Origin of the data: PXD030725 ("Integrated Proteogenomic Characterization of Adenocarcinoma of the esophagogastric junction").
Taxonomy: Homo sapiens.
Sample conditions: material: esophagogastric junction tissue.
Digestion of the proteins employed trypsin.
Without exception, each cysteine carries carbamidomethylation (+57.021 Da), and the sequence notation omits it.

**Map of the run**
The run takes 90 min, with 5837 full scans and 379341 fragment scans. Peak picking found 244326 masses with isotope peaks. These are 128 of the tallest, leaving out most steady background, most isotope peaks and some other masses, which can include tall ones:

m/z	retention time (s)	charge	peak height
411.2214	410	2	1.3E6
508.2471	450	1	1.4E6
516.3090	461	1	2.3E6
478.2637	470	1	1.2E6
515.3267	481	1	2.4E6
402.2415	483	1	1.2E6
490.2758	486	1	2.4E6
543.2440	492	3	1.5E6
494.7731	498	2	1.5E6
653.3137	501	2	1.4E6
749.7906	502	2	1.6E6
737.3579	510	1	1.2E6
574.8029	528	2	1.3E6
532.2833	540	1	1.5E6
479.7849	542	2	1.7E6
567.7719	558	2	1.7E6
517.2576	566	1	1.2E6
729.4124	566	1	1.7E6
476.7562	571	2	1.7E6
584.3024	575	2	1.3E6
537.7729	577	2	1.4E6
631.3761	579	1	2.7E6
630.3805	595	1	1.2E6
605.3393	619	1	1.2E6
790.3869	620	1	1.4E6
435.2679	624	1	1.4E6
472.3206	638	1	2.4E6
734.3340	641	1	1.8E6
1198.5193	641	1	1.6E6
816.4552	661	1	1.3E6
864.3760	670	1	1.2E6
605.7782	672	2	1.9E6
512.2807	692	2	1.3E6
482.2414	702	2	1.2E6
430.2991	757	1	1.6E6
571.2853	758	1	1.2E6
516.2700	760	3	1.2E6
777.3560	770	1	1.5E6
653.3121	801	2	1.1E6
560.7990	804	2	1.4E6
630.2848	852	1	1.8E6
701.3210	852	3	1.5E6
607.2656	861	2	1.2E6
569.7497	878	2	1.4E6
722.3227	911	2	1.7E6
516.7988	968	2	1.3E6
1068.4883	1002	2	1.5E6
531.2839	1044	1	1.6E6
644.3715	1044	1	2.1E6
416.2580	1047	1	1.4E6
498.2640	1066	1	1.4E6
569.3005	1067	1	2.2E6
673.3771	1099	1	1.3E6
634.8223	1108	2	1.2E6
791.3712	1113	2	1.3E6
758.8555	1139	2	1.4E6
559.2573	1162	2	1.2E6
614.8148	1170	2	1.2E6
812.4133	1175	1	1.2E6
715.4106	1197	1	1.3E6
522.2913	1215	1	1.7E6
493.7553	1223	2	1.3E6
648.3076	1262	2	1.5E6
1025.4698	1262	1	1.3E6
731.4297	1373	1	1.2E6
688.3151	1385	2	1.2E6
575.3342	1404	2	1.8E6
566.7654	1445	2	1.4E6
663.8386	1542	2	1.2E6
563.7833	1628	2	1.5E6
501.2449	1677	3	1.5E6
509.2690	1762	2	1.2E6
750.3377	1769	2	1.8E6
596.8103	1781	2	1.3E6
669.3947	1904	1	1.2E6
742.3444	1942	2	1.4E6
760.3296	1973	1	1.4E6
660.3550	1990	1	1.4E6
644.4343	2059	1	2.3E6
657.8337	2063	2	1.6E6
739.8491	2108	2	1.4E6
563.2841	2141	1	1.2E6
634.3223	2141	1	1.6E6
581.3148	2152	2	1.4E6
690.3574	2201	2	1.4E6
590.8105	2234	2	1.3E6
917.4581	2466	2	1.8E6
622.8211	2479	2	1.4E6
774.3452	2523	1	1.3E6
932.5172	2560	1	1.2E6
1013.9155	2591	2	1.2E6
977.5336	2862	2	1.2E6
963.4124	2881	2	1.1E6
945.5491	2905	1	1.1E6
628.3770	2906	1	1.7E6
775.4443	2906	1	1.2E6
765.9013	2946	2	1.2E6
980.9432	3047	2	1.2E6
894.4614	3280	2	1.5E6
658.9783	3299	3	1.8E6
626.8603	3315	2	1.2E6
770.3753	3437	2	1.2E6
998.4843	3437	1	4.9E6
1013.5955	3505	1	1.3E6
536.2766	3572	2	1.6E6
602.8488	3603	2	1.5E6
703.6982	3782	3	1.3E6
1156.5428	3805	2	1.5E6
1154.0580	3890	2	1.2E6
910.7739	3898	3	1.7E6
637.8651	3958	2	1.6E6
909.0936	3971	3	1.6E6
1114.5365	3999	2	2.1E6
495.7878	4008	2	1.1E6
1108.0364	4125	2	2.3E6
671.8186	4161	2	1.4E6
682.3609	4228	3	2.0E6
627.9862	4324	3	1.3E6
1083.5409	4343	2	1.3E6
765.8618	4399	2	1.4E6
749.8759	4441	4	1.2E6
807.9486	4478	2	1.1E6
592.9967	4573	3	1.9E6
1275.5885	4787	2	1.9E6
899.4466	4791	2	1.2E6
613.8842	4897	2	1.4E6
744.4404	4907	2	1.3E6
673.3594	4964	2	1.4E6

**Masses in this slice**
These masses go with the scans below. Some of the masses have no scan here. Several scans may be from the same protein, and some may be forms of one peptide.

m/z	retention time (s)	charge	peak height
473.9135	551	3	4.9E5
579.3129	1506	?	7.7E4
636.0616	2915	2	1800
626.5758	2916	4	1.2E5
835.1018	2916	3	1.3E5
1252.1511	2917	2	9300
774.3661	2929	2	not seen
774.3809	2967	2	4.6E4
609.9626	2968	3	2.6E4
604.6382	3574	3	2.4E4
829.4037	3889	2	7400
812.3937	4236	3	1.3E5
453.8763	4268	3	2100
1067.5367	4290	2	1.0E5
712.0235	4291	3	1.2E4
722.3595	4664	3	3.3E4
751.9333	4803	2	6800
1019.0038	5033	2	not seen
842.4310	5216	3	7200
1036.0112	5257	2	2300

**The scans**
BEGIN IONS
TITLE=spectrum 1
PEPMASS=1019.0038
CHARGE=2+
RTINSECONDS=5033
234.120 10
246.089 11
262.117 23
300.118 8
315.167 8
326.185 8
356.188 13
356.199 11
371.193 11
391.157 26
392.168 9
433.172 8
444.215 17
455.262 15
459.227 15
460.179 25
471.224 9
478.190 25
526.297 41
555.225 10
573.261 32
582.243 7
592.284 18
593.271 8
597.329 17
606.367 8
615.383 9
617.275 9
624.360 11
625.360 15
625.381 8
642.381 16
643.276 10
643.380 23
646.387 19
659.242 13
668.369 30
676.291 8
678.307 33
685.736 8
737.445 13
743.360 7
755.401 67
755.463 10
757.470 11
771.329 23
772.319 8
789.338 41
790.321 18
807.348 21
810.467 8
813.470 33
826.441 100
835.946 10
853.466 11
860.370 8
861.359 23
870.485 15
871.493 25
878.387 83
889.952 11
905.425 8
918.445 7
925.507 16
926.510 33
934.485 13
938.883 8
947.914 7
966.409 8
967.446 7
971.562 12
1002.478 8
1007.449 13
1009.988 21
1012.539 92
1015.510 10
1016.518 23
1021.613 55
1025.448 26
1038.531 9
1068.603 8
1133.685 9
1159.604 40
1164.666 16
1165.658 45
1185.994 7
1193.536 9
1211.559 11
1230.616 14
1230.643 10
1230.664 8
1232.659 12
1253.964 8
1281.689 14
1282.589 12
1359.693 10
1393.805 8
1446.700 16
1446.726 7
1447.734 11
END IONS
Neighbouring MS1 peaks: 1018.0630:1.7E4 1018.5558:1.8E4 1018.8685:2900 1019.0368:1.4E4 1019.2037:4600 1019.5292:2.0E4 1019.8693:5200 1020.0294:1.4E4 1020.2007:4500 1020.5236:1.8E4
Matched peaks: 356.188 [y3], 455.262 [y4], 526.297 [y5], 597.329 [y6], 668.369 [y7], 755.401 [y8], 826.441 [y9], 925.507 [y10], 1012.539 [y11], 1159.604 [y12], 1230.643 [y13], 1359.693 [y14], 1446.726 [y15], 262.117 [b2], 391.157 [b3], 478.190 [b4], 678.307 [b6], 807.348 [b7], 878.387 [b8], 1025.448 [b9], 1211.559 [b11], 1282.589 [b12], 460.179 [b4-H2O], 573.261 [b5-H2O], 789.338 [b7-H2O], 790.321 [b7-NH3], 860.370 [b8-H2O], 861.359 [b8-NH3], 1007.449 [b9-H2O], 1193.536 [b11-H2O], 234.120 [a2], 1009.988 [p-H2O++], 1447.734 [y15 13C]
Call: NFESLSEAFSVASAAAVLSH - confident, 99%

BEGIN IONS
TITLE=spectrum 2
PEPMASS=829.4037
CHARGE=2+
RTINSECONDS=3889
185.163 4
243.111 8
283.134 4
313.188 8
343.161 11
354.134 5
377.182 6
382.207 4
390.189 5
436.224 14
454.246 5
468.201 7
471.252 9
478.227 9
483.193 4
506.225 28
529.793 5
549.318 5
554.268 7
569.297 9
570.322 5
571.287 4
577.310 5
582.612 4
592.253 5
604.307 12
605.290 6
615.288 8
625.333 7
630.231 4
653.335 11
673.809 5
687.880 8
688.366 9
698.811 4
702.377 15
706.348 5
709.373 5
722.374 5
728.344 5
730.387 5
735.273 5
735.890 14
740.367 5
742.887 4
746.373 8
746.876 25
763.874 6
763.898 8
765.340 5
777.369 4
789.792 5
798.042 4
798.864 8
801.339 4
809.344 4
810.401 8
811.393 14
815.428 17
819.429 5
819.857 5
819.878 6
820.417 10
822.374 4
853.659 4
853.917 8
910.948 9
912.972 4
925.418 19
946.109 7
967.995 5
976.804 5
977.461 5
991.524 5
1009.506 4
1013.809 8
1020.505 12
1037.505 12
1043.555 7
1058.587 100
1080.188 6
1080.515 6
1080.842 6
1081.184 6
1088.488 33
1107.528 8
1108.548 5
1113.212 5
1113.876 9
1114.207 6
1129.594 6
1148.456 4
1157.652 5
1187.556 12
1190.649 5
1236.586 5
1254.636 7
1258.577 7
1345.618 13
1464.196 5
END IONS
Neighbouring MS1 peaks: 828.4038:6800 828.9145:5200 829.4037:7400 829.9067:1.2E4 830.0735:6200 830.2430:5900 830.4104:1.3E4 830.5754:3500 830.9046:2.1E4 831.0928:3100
Matched peaks: 436.224 [y3], 549.318 [y4], 810.401 [y6], 925.418 [y7], 1088.488 [y8], 1187.556 [y9], 1258.577 [y10], 1345.618 [y11], 313.188 [b3], 471.252 [b5], 570.322 [b6], 763.874 [y13-NH3++], 382.207 [b4-H2O]
Call: NVVSAVYDCTLNFR - confident, 99%

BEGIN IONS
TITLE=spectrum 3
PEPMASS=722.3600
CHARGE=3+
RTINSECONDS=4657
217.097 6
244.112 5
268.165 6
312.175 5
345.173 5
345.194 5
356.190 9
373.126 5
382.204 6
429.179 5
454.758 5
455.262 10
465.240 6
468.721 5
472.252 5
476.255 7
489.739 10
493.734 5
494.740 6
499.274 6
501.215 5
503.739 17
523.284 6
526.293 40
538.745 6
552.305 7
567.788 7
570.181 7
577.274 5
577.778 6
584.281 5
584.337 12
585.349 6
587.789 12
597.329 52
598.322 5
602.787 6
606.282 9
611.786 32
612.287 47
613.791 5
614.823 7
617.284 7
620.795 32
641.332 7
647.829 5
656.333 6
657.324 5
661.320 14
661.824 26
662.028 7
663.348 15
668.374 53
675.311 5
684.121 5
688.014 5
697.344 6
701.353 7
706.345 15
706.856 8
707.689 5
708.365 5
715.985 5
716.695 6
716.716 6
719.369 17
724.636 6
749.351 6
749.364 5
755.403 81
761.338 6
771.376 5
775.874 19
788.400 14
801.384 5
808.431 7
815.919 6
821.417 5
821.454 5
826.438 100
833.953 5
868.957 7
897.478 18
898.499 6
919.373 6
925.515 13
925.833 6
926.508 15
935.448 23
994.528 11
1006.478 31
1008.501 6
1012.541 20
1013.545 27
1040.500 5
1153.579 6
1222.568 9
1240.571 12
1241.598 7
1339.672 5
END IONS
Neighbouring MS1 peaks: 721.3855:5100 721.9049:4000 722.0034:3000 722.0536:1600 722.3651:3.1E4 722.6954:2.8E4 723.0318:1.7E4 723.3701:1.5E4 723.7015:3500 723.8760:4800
Relative to scan 1, the neutral mass is about 128.07 Da heavier. The peaks in common include scan 1's y4, y5, y6, y7, y8, y9, y10 and y11.
Matched peaks: 356.190 [y3], 455.262 [y4], 526.293 [y5], 597.329 [y6], 668.374 [y7], 755.403 [y8], 826.438 [y9], 925.515 [y10], 1012.541 [y11], 606.282 [b5], 719.369 [b6], 935.448 [b8], 1006.478 [b9], 503.739 [b9++], 577.274 [b10++], 1240.571 [b11], 620.795 [b11++], 1339.672 [b12], 749.364 [b14++], 808.431 [y9-H2O], 994.528 [y11-H2O], 701.353 [b6-H2O], 788.400 [b7-H2O], 494.740 [b9-H2O++], 1222.568 [b11-H2O], 611.786 [b11-H2O++], 612.287 [b11-NH3++], 661.320 [b12-H2O++], 661.824 [b12-NH3++], 697.344 [b13-NH3++], 775.874 [b15-H2O++], 716.695 [p-NH3+++], 345.173 [int(SVAS)], 577.778 [b10++ 13C]
Call: KNFESLSEAFSVASAAAVLSH - confident, 99%

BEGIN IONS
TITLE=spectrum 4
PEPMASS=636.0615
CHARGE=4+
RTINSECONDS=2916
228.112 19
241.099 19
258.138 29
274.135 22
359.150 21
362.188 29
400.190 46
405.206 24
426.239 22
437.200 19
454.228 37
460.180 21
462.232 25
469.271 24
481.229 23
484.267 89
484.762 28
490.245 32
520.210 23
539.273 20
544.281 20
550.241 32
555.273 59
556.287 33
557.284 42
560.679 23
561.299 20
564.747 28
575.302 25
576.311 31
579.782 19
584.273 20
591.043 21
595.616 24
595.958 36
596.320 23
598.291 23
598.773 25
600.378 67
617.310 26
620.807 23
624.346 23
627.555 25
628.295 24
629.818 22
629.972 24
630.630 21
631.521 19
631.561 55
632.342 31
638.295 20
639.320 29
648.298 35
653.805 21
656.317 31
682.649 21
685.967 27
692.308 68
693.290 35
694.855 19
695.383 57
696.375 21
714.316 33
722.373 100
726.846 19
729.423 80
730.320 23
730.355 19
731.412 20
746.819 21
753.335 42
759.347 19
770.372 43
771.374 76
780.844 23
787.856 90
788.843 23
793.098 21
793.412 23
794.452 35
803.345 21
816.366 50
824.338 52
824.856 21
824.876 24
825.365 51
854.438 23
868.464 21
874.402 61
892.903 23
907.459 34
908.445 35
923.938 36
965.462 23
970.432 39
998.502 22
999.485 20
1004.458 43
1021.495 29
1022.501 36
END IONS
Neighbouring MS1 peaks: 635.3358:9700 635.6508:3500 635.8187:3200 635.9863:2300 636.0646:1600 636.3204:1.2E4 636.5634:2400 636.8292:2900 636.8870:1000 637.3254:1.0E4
Matched peaks: 600.378 [y5], 729.423 [y6], 484.267 [y8++], 620.807 [y11++], 462.232 [y13+++], 824.856 [y15++], 550.241 [y15+++], 874.402 [y16++], 923.938 [y17++], 793.412 [y22+++], 400.190 [b3], 596.320 [b5], 695.383 [b6], 794.452 [b7], 730.355 [b14++], 787.856 [b15++], 714.316 [b20+++], 816.366 [y15-NH3++], 631.561 [p-H2O++++]
Call: YHVPVVVVPEGSASDTHEQAILR with a calcium ion in place of two protons (+37.947 Da); the site is not settled - probable, 90%

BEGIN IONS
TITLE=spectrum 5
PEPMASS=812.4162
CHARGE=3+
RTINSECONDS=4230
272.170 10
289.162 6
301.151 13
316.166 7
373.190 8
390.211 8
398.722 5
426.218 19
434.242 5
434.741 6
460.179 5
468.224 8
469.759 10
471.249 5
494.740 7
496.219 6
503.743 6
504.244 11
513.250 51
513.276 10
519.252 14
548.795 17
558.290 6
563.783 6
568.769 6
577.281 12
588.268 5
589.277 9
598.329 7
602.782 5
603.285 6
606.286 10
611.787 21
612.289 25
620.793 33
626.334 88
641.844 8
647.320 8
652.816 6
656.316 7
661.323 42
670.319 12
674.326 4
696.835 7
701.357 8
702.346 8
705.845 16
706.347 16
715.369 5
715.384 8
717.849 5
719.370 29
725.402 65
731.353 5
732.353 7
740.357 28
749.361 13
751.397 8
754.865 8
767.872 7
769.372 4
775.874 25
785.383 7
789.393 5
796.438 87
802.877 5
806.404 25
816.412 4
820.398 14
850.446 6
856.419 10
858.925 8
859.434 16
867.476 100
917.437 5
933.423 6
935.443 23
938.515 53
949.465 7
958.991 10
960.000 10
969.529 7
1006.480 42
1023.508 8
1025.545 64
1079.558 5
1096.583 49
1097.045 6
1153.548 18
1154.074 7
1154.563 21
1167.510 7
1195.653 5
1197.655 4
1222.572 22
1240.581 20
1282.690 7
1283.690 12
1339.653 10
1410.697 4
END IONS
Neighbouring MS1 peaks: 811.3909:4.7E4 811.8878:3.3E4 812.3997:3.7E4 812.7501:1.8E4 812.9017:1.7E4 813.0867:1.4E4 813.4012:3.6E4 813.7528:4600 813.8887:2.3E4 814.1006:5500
Relative to scan 3, this peptide measures about 270.17 Da heavier. Recurring here: scan 3's b8, b9, b9++, b10++, b11, b11++, b12 and b14++. Shifted by that mass: scan 3's y9 to 1096.583 (y11 here), y11 to 1282.690 (y13 here).
Matched peaks: 289.162 [y2], 426.218 [y3], 513.250 [y4], 626.334 [y5], 725.402 [y6], 796.438 [y7], 398.722 [y7++], 867.476 [y8], 434.242 [y8++], 938.515 [y9], 469.759 [y9++], 1025.545 [y10], 513.276 [y10++], 1096.583 [y11], 548.795 [y11++], 1195.653 [y12], 598.329 [y12++], 1282.690 [y13], 641.844 [y13++], 715.384 [y14++], 958.991 [y19++], 1023.508 [y20++], 1097.045 [y21++], 1154.074 [y22++], 390.211 [b3], 519.252 [b4], 606.286 [b5], 719.370 [b6], 806.404 [b7], 935.443 [b8], 468.224 [b8++], 1006.480 [b9], 503.743 [b9++], 1153.548 [b10], 577.281 [b10++], 1240.581 [b11], 620.793 [b11++], 1339.653 [b12], 705.845 [b13++], 749.361 [b14++], 820.398 [b16++], 850.446 [y8-NH3], 1079.558 [y11-NH3], 373.190 [b3-NH3], 701.357 [b6-H2O], 702.346 [b6-NH3], 917.437 [b8-H2O], 494.740 [b9-H2O++], 568.769 [b10-NH3++], 1222.572 [b11-H2O], 611.787 [b11-H2O++], 661.323 [b12-H2O++], 696.835 [b13-H2O++], 740.357 [b14-H2O++], 775.874 [b15-H2O++], 301.151 [int(ASAA)], 612.289 [b11-H2O++ 13C], 706.347 [b13++ 13C]
Call: KNFESLSEAFSVASAAAVLSHNR - confident, 99%

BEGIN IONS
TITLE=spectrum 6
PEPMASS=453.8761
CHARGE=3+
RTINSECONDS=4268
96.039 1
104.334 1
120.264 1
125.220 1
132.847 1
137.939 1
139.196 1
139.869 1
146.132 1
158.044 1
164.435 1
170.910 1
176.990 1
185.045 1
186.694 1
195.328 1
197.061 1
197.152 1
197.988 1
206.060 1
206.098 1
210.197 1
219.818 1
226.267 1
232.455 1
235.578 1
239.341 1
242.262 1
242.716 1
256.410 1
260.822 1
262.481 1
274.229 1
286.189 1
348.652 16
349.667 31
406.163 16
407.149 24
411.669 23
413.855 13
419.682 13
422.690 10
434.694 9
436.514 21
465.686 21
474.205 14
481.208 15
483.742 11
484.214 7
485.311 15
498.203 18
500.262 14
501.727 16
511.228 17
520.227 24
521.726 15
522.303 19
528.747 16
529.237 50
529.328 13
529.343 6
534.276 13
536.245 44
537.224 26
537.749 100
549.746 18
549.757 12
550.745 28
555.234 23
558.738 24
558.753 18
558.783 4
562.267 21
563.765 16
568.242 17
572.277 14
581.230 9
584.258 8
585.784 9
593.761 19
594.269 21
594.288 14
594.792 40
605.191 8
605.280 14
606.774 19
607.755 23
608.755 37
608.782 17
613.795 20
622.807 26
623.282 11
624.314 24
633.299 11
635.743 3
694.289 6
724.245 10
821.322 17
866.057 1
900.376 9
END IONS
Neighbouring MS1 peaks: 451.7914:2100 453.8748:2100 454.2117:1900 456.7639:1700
Matched peaks: none
Call: unknown

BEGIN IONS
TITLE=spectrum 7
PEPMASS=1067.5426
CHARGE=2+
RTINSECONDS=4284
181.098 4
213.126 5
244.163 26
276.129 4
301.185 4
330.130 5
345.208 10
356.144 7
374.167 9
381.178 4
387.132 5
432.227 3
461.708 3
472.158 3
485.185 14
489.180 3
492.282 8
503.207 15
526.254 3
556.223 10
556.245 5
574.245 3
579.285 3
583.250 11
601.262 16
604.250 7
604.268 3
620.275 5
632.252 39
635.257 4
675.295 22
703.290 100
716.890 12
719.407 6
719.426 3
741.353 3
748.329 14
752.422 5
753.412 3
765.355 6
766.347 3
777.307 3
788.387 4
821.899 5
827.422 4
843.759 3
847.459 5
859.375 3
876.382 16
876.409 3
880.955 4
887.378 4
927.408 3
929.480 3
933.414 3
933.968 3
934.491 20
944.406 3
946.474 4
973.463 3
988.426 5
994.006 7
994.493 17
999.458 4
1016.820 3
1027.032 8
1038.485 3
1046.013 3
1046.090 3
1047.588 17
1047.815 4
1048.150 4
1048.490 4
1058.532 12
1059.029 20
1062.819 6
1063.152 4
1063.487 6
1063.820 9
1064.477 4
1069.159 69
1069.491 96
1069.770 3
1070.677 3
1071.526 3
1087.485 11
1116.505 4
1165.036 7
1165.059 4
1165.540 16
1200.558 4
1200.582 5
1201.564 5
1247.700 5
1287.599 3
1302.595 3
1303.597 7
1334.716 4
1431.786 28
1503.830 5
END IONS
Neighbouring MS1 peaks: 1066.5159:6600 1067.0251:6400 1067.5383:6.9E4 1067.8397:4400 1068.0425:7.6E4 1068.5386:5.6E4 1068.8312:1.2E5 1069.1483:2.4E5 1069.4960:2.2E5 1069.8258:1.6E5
Matched peaks: 244.163 [y2], 345.208 [y3], 492.282 [y4], 719.407 [y6], 847.459 [y7], 934.491 [y8], 1047.588 [y9], 1247.700 [y11], 1334.716 [y12], 1431.786 [y13], 880.955 [y16++], 994.006 [y18++], 374.167 [b3], 503.207 [b4], 632.252 [b5], 703.290 [b6], 887.378 [b8], 988.426 [b9], 1087.485 [b10], 1200.582 [b11], 1287.599 [b12], 1069.491 [b10-H2O], 675.295 [a6], 859.375 [a8], 1058.532 [p-H2O++], 1059.029 [p-NH3++], 330.130 [int(EEA)], 356.144 [int(PEE)], 485.185 [int(PEEE)], 556.223 [int(PEEEA)]
Call: FPEEEAPSTVLSQNLFTPK - confident, 99%

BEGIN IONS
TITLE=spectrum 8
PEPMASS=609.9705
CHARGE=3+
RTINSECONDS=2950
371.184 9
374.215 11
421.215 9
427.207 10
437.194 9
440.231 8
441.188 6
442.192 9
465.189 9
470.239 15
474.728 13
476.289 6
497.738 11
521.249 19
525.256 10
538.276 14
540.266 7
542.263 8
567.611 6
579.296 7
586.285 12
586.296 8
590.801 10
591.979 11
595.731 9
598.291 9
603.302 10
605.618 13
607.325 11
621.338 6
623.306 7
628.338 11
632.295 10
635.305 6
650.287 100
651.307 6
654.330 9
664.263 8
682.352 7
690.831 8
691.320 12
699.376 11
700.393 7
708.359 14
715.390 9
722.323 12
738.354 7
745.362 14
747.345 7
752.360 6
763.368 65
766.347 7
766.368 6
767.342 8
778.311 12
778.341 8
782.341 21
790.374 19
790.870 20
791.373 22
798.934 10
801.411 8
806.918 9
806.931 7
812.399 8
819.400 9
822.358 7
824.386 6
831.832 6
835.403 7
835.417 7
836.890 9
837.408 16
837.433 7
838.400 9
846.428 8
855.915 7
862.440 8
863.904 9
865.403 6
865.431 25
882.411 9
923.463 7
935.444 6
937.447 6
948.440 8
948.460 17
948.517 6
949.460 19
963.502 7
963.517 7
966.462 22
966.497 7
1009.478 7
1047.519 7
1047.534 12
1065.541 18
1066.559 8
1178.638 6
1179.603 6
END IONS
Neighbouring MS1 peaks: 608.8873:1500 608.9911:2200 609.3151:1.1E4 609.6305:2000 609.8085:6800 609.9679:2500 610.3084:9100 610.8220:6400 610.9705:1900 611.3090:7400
Matched peaks: 374.215 [y4], 521.249 [y5], 650.287 [y6], 763.368 [y7], 862.440 [y8], 963.502 [y9], 635.305 [b6], 766.347 [b7], 865.431 [b8], 966.462 [b9], 1065.541 [b10], 1178.638 [b11], 654.330 [b12++], 632.295 [y6-H2O], 699.376 [y7-CH4SO], 745.362 [y7-H2O], 948.460 [b9-H2O], 474.728 [b9-H2O++], 1047.534 [b10-H2O], 747.345 [b14-H2O++], 738.354 [a7], 437.194 [int(HPAM)], 949.460 [b9-H2O 13C]
Call: LDTHPAMVTVLEM(ox)GAAR - confident, 99%

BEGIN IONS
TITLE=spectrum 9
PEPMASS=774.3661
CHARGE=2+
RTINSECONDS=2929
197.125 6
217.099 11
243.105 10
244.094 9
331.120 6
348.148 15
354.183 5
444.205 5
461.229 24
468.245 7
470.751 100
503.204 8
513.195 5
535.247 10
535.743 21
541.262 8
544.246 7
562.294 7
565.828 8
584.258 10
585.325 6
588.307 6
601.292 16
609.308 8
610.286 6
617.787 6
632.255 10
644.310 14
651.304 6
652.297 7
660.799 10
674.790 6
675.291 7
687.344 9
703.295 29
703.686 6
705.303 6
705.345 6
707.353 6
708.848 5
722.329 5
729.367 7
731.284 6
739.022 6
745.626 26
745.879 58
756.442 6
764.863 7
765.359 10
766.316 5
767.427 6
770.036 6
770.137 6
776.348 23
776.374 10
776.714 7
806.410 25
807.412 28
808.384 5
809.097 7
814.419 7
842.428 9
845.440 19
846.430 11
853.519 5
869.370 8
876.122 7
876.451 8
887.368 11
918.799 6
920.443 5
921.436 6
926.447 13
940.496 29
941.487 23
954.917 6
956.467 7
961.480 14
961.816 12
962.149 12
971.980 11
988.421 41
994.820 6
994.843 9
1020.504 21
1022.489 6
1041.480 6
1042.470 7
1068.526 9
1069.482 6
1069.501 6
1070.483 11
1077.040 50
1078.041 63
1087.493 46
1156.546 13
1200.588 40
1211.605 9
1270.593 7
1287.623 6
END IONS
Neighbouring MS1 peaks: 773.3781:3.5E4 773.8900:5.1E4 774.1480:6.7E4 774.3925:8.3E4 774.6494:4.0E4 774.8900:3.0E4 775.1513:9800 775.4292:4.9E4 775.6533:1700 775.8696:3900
Compared with scan 7, the neutral mass is about 586.35 Da lighter. The peaks in common include scan 7's b4, b5, b6, b8, b9, b10, b11 and b12. Moved by the same mass: that scan's y8 to 348.148 (y3 here), y9 to 461.229 (y4 here), y13 to 845.440 (y8 here).
Matched peaks: 348.148 [y3], 461.229 [y4], 845.440 [y8], 503.204 [b4], 632.255 [b5], 703.295 [b6], 887.368 [b8], 988.421 [b9], 1087.493 [b10], 1200.588 [b11], 1287.623 [b12], 244.094 [y2-NH3], 331.120 [y3-NH3], 444.205 [y4-NH3], 1156.546 [y11-H2O], 869.370 [b8-H2O], 1069.482 [b10-H2O], 765.359 [p-H2O++], 585.325 [int(PSTVLS)]
Call: FPEEEAPSTVLSQN - confident, 99%

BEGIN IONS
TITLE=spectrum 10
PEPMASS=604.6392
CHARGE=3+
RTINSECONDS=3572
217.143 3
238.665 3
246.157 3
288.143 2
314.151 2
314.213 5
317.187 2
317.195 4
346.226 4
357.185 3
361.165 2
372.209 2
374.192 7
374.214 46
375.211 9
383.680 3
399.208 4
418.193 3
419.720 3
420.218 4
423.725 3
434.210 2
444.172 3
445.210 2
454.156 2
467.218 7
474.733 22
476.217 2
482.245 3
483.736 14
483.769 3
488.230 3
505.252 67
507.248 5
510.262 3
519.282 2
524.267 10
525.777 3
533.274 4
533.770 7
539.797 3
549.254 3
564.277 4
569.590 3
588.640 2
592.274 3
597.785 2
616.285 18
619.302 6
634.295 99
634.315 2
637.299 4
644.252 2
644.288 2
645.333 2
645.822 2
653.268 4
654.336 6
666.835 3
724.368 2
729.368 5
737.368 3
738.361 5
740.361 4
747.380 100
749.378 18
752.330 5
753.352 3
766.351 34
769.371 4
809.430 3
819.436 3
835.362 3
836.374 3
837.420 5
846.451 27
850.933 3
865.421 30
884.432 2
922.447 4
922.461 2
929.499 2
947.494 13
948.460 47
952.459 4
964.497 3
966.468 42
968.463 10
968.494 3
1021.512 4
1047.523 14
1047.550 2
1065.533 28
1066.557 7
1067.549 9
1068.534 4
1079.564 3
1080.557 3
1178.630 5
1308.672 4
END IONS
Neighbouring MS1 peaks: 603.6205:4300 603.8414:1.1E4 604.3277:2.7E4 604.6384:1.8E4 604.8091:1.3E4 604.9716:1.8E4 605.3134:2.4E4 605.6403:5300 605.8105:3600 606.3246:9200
Relative to scan 8, the neutral mass is about 15.99 Da lighter. The peaks in common include scan 8's b7, b8, b9, b10, b11, b12++ and y4. Moved by the same mass: that scan's y5 to 505.252, y6 to 634.295, y7 to 747.380, y8 to 846.451, y9 to 947.494.
Matched peaks: 246.157 [y2], 317.195 [y3], 374.214 [y4], 505.252 [y5], 634.295 [y6], 747.380 [y7], 374.192 [y7++], 846.451 [y8], 423.725 [y8++], 947.494 [y9], 467.218 [b4], 564.277 [b5], 766.351 [b7], 383.680 [b7++], 865.421 [b8], 966.468 [b9], 483.736 [b9++], 1065.533 [b10], 533.274 [b10++], 1178.630 [b11], 654.336 [b12++], 357.185 [y4-NH3], 488.230 [y5-NH3], 616.285 [y6-H2O], 729.368 [y7-H2O], 929.499 [y9-H2O], 948.460 [b9-H2O], 474.733 [b9-H2O++], 1047.523 [b10-H2O], 524.267 [b10-H2O++], 645.333 [b12-H2O++], 738.361 [a7], 837.420 [a8], 399.208 [int(PAMV)]
Call: LDTHPAMVTVLEMGAAR - confident, 99%

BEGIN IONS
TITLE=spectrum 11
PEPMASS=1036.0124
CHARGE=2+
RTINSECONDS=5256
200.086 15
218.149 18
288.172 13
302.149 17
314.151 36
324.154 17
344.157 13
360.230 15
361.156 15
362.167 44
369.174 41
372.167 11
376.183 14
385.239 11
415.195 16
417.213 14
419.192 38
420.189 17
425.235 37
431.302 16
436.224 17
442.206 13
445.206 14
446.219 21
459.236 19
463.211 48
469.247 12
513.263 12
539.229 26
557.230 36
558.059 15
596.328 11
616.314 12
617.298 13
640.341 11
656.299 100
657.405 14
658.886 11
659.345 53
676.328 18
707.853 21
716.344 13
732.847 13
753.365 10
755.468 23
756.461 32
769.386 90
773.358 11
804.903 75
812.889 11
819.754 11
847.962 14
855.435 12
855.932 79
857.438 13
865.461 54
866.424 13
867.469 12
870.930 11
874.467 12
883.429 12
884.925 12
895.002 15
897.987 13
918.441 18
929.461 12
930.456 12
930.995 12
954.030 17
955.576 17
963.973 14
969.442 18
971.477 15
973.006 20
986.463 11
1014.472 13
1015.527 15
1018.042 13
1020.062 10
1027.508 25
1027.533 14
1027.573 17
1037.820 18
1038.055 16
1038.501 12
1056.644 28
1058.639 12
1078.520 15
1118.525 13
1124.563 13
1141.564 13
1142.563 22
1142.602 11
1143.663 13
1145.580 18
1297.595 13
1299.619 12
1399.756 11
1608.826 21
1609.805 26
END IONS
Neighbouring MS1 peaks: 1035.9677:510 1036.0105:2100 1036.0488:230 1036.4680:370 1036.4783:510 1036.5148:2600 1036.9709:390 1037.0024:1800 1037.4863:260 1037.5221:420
Matched peaks: 360.230 [y3], 865.461 [y7], 1141.564 [y9], 1608.826 [y14], 804.903 [y14++], 855.435 [y15++], 362.167 [b3], 463.211 [b4], 659.345 [b6], 930.456 [b9], 1124.563 [y9-NH3], 963.973 [y17-NH3++], 344.157 [b3-H2O], 445.206 [b4-H2O], 1027.508 [p-NH3++], 369.174 [int(PVGD)], 419.192 [int(GDVF)]
Call: (+26)-TSFTPVGDVFELNFMNVK - possible, 40%; alternatively none of these - possible, 60%

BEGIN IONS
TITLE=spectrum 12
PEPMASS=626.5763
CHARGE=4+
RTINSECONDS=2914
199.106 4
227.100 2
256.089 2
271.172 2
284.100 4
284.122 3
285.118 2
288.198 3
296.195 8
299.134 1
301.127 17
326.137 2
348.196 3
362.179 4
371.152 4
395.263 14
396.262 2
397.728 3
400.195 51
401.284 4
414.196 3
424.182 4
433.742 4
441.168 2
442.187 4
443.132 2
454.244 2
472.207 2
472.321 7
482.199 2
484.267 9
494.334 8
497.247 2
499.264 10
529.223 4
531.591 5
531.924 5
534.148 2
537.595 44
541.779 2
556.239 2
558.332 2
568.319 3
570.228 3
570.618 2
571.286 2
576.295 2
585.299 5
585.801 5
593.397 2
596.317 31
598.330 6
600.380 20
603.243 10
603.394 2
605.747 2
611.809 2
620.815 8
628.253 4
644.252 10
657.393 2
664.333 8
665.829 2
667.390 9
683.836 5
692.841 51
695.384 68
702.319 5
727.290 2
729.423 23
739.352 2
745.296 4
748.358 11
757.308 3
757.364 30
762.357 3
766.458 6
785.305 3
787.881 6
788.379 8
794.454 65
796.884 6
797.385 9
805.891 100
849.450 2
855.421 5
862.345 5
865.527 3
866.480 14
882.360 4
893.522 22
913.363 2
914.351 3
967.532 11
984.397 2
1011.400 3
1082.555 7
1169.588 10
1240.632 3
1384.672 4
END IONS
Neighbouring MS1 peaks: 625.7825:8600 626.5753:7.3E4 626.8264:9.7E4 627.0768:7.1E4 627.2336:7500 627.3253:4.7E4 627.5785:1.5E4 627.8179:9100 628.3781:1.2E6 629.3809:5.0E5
Against scan 4, the neutral mass is about 37.94 Da lighter. Shared peaks include scan 4's b3, b5, b6, b7, y5, y6, y8++ and y11++. Moved by the same mass, divided by the ion's charge: that scan's y15++ to 805.891, y15+++ to 537.595, y16++ to 855.421.
Matched peaks: 288.198 [y2], 401.284 [y3], 472.321 [y4], 600.380 [y5], 729.423 [y6], 866.480 [y7], 433.742 [y7++], 967.532 [y8], 484.267 [y8++], 1082.555 [y9], 541.779 [y9++], 1169.588 [y10], 585.299 [y10++], 1240.632 [y11], 620.815 [y11++], 664.333 [y12++], 1384.672 [y13], 692.841 [y13++], 757.364 [y14++], 805.891 [y15++], 537.595 [y15+++], 855.421 [y16++], 570.618 [y16+++], 301.127 [b2], 400.195 [b3], 497.247 [b4], 596.317 [b5], 695.384 [b6], 348.196 [b6++], 794.454 [b7], 397.728 [b7++], 893.522 [b8], 271.172 [y2-NH3], 849.450 [y7-NH3], 576.295 [y10-H2O++], 611.809 [y11-H2O++], 683.836 [y13-H2O++], 748.358 [y14-H2O++], 796.884 [y15-H2O++], 797.385 [y15-NH3++], 568.319 [a5], 667.390 [a6], 766.458 [a7], 865.527 [a8], 199.106 [int(PE-CO)], 227.100 [int(PE)], 284.122 [int(PEG)], 296.195 [int(VPV)], 371.152 [int(PEGS)], 395.263 [int(VPVV)], 441.168 [int(SDTH)], 494.334 [int(PVVVV)], 529.223 [int(PEGSAS)], 585.801 [y10++ 13C]
Call: YHVPVVVVPEGSASDTHEQAILR - confident, 99%

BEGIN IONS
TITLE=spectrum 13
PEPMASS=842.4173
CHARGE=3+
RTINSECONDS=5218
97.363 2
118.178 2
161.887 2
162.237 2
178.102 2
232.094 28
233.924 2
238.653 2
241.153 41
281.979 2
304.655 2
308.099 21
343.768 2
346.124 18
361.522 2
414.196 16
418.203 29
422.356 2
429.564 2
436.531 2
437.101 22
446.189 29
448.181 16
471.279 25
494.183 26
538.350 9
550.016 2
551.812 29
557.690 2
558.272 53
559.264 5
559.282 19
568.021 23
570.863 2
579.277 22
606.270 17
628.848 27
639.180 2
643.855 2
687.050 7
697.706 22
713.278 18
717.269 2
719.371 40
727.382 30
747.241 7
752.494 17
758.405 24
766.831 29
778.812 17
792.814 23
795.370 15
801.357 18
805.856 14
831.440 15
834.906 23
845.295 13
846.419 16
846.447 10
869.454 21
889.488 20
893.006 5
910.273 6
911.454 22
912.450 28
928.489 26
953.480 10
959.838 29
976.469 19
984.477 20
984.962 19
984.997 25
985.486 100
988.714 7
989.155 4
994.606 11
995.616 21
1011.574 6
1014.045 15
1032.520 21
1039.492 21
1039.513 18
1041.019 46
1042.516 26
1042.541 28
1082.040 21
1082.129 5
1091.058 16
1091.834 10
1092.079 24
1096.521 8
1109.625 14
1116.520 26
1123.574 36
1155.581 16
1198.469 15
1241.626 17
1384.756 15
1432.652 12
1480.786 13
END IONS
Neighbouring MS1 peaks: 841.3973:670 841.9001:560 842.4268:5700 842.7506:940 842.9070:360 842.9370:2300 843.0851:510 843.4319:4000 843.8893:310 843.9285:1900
Matched peaks: 538.350 [y4], 994.606 [y8], 1109.625 [y9], 628.848 [y10++], 1384.756 [y11], 984.477 [y15++], 1041.019 [y16++], 346.124 [b3], 558.272 [b5], 1032.520 [y16-NH3++], 1082.040 [y17-NH3++]
Call: DTEVLFCFEQFDELTLLHLR - probable, 90%

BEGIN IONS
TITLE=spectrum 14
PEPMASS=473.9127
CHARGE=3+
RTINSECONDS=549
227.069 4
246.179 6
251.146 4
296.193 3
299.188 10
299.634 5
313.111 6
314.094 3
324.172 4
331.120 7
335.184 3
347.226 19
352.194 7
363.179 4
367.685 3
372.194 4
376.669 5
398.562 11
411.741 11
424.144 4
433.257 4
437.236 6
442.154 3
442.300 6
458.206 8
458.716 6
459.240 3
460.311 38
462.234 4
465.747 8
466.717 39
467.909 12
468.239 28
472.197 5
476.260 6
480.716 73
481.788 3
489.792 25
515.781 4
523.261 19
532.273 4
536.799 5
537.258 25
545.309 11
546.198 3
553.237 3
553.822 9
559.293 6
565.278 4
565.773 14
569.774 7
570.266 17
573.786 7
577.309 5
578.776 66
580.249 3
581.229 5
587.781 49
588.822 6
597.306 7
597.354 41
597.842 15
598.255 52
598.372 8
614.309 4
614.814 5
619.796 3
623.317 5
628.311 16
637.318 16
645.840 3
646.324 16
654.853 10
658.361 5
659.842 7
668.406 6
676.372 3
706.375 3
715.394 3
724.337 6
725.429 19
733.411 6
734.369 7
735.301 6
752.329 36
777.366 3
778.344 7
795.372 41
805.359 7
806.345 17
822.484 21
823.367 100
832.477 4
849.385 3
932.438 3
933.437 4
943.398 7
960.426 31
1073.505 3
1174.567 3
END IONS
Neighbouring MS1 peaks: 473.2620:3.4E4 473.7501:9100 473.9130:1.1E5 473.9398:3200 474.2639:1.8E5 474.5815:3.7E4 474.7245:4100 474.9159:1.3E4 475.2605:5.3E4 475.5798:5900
Matched peaks: none
Call: no peptide assigned

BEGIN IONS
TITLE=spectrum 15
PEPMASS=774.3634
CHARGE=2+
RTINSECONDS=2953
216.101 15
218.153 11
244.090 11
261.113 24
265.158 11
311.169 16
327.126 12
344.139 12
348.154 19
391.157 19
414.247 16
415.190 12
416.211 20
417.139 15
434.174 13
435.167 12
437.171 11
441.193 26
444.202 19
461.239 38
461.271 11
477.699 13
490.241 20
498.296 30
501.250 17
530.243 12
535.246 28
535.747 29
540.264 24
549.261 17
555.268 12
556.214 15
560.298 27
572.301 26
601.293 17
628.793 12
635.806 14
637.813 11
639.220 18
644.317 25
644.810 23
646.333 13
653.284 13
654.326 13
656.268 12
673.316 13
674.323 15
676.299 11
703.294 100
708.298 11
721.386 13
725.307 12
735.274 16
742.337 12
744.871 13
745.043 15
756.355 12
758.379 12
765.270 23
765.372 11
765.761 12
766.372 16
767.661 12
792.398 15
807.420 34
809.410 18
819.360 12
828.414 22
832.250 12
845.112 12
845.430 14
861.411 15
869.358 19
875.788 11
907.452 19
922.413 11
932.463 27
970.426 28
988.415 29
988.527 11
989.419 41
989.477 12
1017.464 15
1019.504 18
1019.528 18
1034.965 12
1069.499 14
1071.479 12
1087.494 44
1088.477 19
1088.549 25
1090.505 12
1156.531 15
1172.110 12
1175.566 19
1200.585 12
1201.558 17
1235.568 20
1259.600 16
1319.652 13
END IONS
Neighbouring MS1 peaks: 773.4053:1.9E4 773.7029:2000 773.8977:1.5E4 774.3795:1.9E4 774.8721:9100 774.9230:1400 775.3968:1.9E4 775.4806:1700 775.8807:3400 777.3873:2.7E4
Matched peaks: 348.154 [y3], 461.239 [y4], 560.298 [y5], 845.430 [y8], 703.294 [b6], 988.415 [b9], 1087.494 [b10], 1200.585 [b11], 244.090 [y2-NH3], 444.202 [y4-NH3], 644.317 [y6-NH3], 828.414 [y8-NH3], 1156.531 [y11-H2O], 869.358 [b8-H2O], 970.426 [b9-H2O], 1069.499 [b10-H2O], 765.372 [p-H2O++]
Call: FPEEEAPSTVLSQN - possible, 45%; alternatively none of these - possible, 55%

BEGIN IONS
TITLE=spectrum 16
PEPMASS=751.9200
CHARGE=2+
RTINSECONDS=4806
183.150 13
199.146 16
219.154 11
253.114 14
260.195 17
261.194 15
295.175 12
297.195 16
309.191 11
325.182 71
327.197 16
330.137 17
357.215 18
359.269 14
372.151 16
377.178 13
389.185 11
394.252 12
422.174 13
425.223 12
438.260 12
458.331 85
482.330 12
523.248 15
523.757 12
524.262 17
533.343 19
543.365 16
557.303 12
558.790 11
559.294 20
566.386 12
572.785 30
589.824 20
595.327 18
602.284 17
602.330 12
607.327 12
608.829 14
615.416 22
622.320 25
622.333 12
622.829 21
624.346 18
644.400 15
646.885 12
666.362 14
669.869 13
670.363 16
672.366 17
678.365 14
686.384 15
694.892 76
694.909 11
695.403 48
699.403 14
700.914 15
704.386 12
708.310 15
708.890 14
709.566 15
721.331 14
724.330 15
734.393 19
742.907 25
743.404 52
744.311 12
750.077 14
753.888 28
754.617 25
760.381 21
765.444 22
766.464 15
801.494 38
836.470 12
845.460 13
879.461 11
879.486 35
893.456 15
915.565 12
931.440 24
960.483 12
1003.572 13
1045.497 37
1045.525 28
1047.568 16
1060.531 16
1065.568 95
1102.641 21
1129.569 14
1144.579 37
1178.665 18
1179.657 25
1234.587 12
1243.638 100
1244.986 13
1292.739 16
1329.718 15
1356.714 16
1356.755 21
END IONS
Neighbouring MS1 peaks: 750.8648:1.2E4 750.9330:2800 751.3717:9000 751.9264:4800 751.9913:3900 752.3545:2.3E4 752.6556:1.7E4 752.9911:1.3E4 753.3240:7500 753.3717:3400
Matched peaks: 260.195 [y2], 359.269 [y3], 458.331 [y4], 765.444 [y7], 879.486 [y8], 1065.568 [y9], 1178.665 [y10], 589.824 [y10++], 694.892 [y12++], 325.182 [b3], 624.346 [b5], 1045.497 [b9], 1144.579 [b10], 1243.638 [b11], 1356.714 [b12], 1047.568 [y9-H2O], 686.384 [y12-NH3++], 607.327 [b5-NH3], 297.195 [a3], 742.907 [p-H2O++], 743.404 [p-NH3++]
Call: NPILWNVADVVIK, carrying a sodium ion in place of a proton (+21.982 Da) at an undetermined site - probable, 90%

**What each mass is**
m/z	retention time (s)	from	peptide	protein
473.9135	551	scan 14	not assigned	-
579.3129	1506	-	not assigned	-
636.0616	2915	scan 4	YHVPVVVVPEGSASDTHEQAILR and a calcium ion in place of two protons (+37.947 Da), position not fixed by the fragments	RPN2
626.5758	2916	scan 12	YHVPVVVVPEGSASDTHEQAILR	RPN2
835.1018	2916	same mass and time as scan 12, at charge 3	YHVPVVVVPEGSASDTHEQAILR	RPN2
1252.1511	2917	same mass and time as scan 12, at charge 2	YHVPVVVVPEGSASDTHEQAILR	RPN2
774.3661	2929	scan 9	FPEEEAPSTVLSQN	RPN2
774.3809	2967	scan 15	FPEEEAPSTVLSQN (only a guess)	RPN2, if the peptide is right
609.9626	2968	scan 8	LDTHPAMVTVLEM(ox)GAAR	TRAP1
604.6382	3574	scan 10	LDTHPAMVTVLEMGAAR	TRAP1
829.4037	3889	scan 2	NVVSAVYDCTLNFR	AGPAT4
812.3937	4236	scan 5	KNFESLSEAFSVASAAAVLSHNR	RPN2
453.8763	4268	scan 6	not assigned	-
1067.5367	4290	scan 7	FPEEEAPSTVLSQNLFTPK	RPN2
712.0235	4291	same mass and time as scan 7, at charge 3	FPEEEAPSTVLSQNLFTPK	RPN2
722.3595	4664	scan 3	KNFESLSEAFSVASAAAVLSH	RPN2
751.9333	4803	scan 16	NPILWNVADVVIK with a sodium ion in place of a proton (+21.982 Da); the site is not settled	RPN2
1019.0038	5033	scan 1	NFESLSEAFSVASAAAVLSH	RPN2
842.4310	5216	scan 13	DTEVLFCFEQFDELTLLHLR	TRAP1
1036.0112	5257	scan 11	(+26)-TSFTPVGDVFELNFMNVK (only a guess)	RPN2, if the peptide is right

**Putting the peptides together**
- Scans 1, 3, 4, 5, 7, 9, 12 and 16: 7 peptides of Dolichyl-diphosphooligosaccharide--protein glycosyltransferase subunit 2 (RPN2, P04844). These scans cover residues 244-289 and 492-523 of its 631 residues. Scans 11 and 15 may belong here too.
- Scans 8, 10 and 13: 2 peptides of Heat shock protein 75 kDa, mitochondrial (TRAP1, Q12931). These scans cover residues 521-540 and 603-619 of its 704 residues.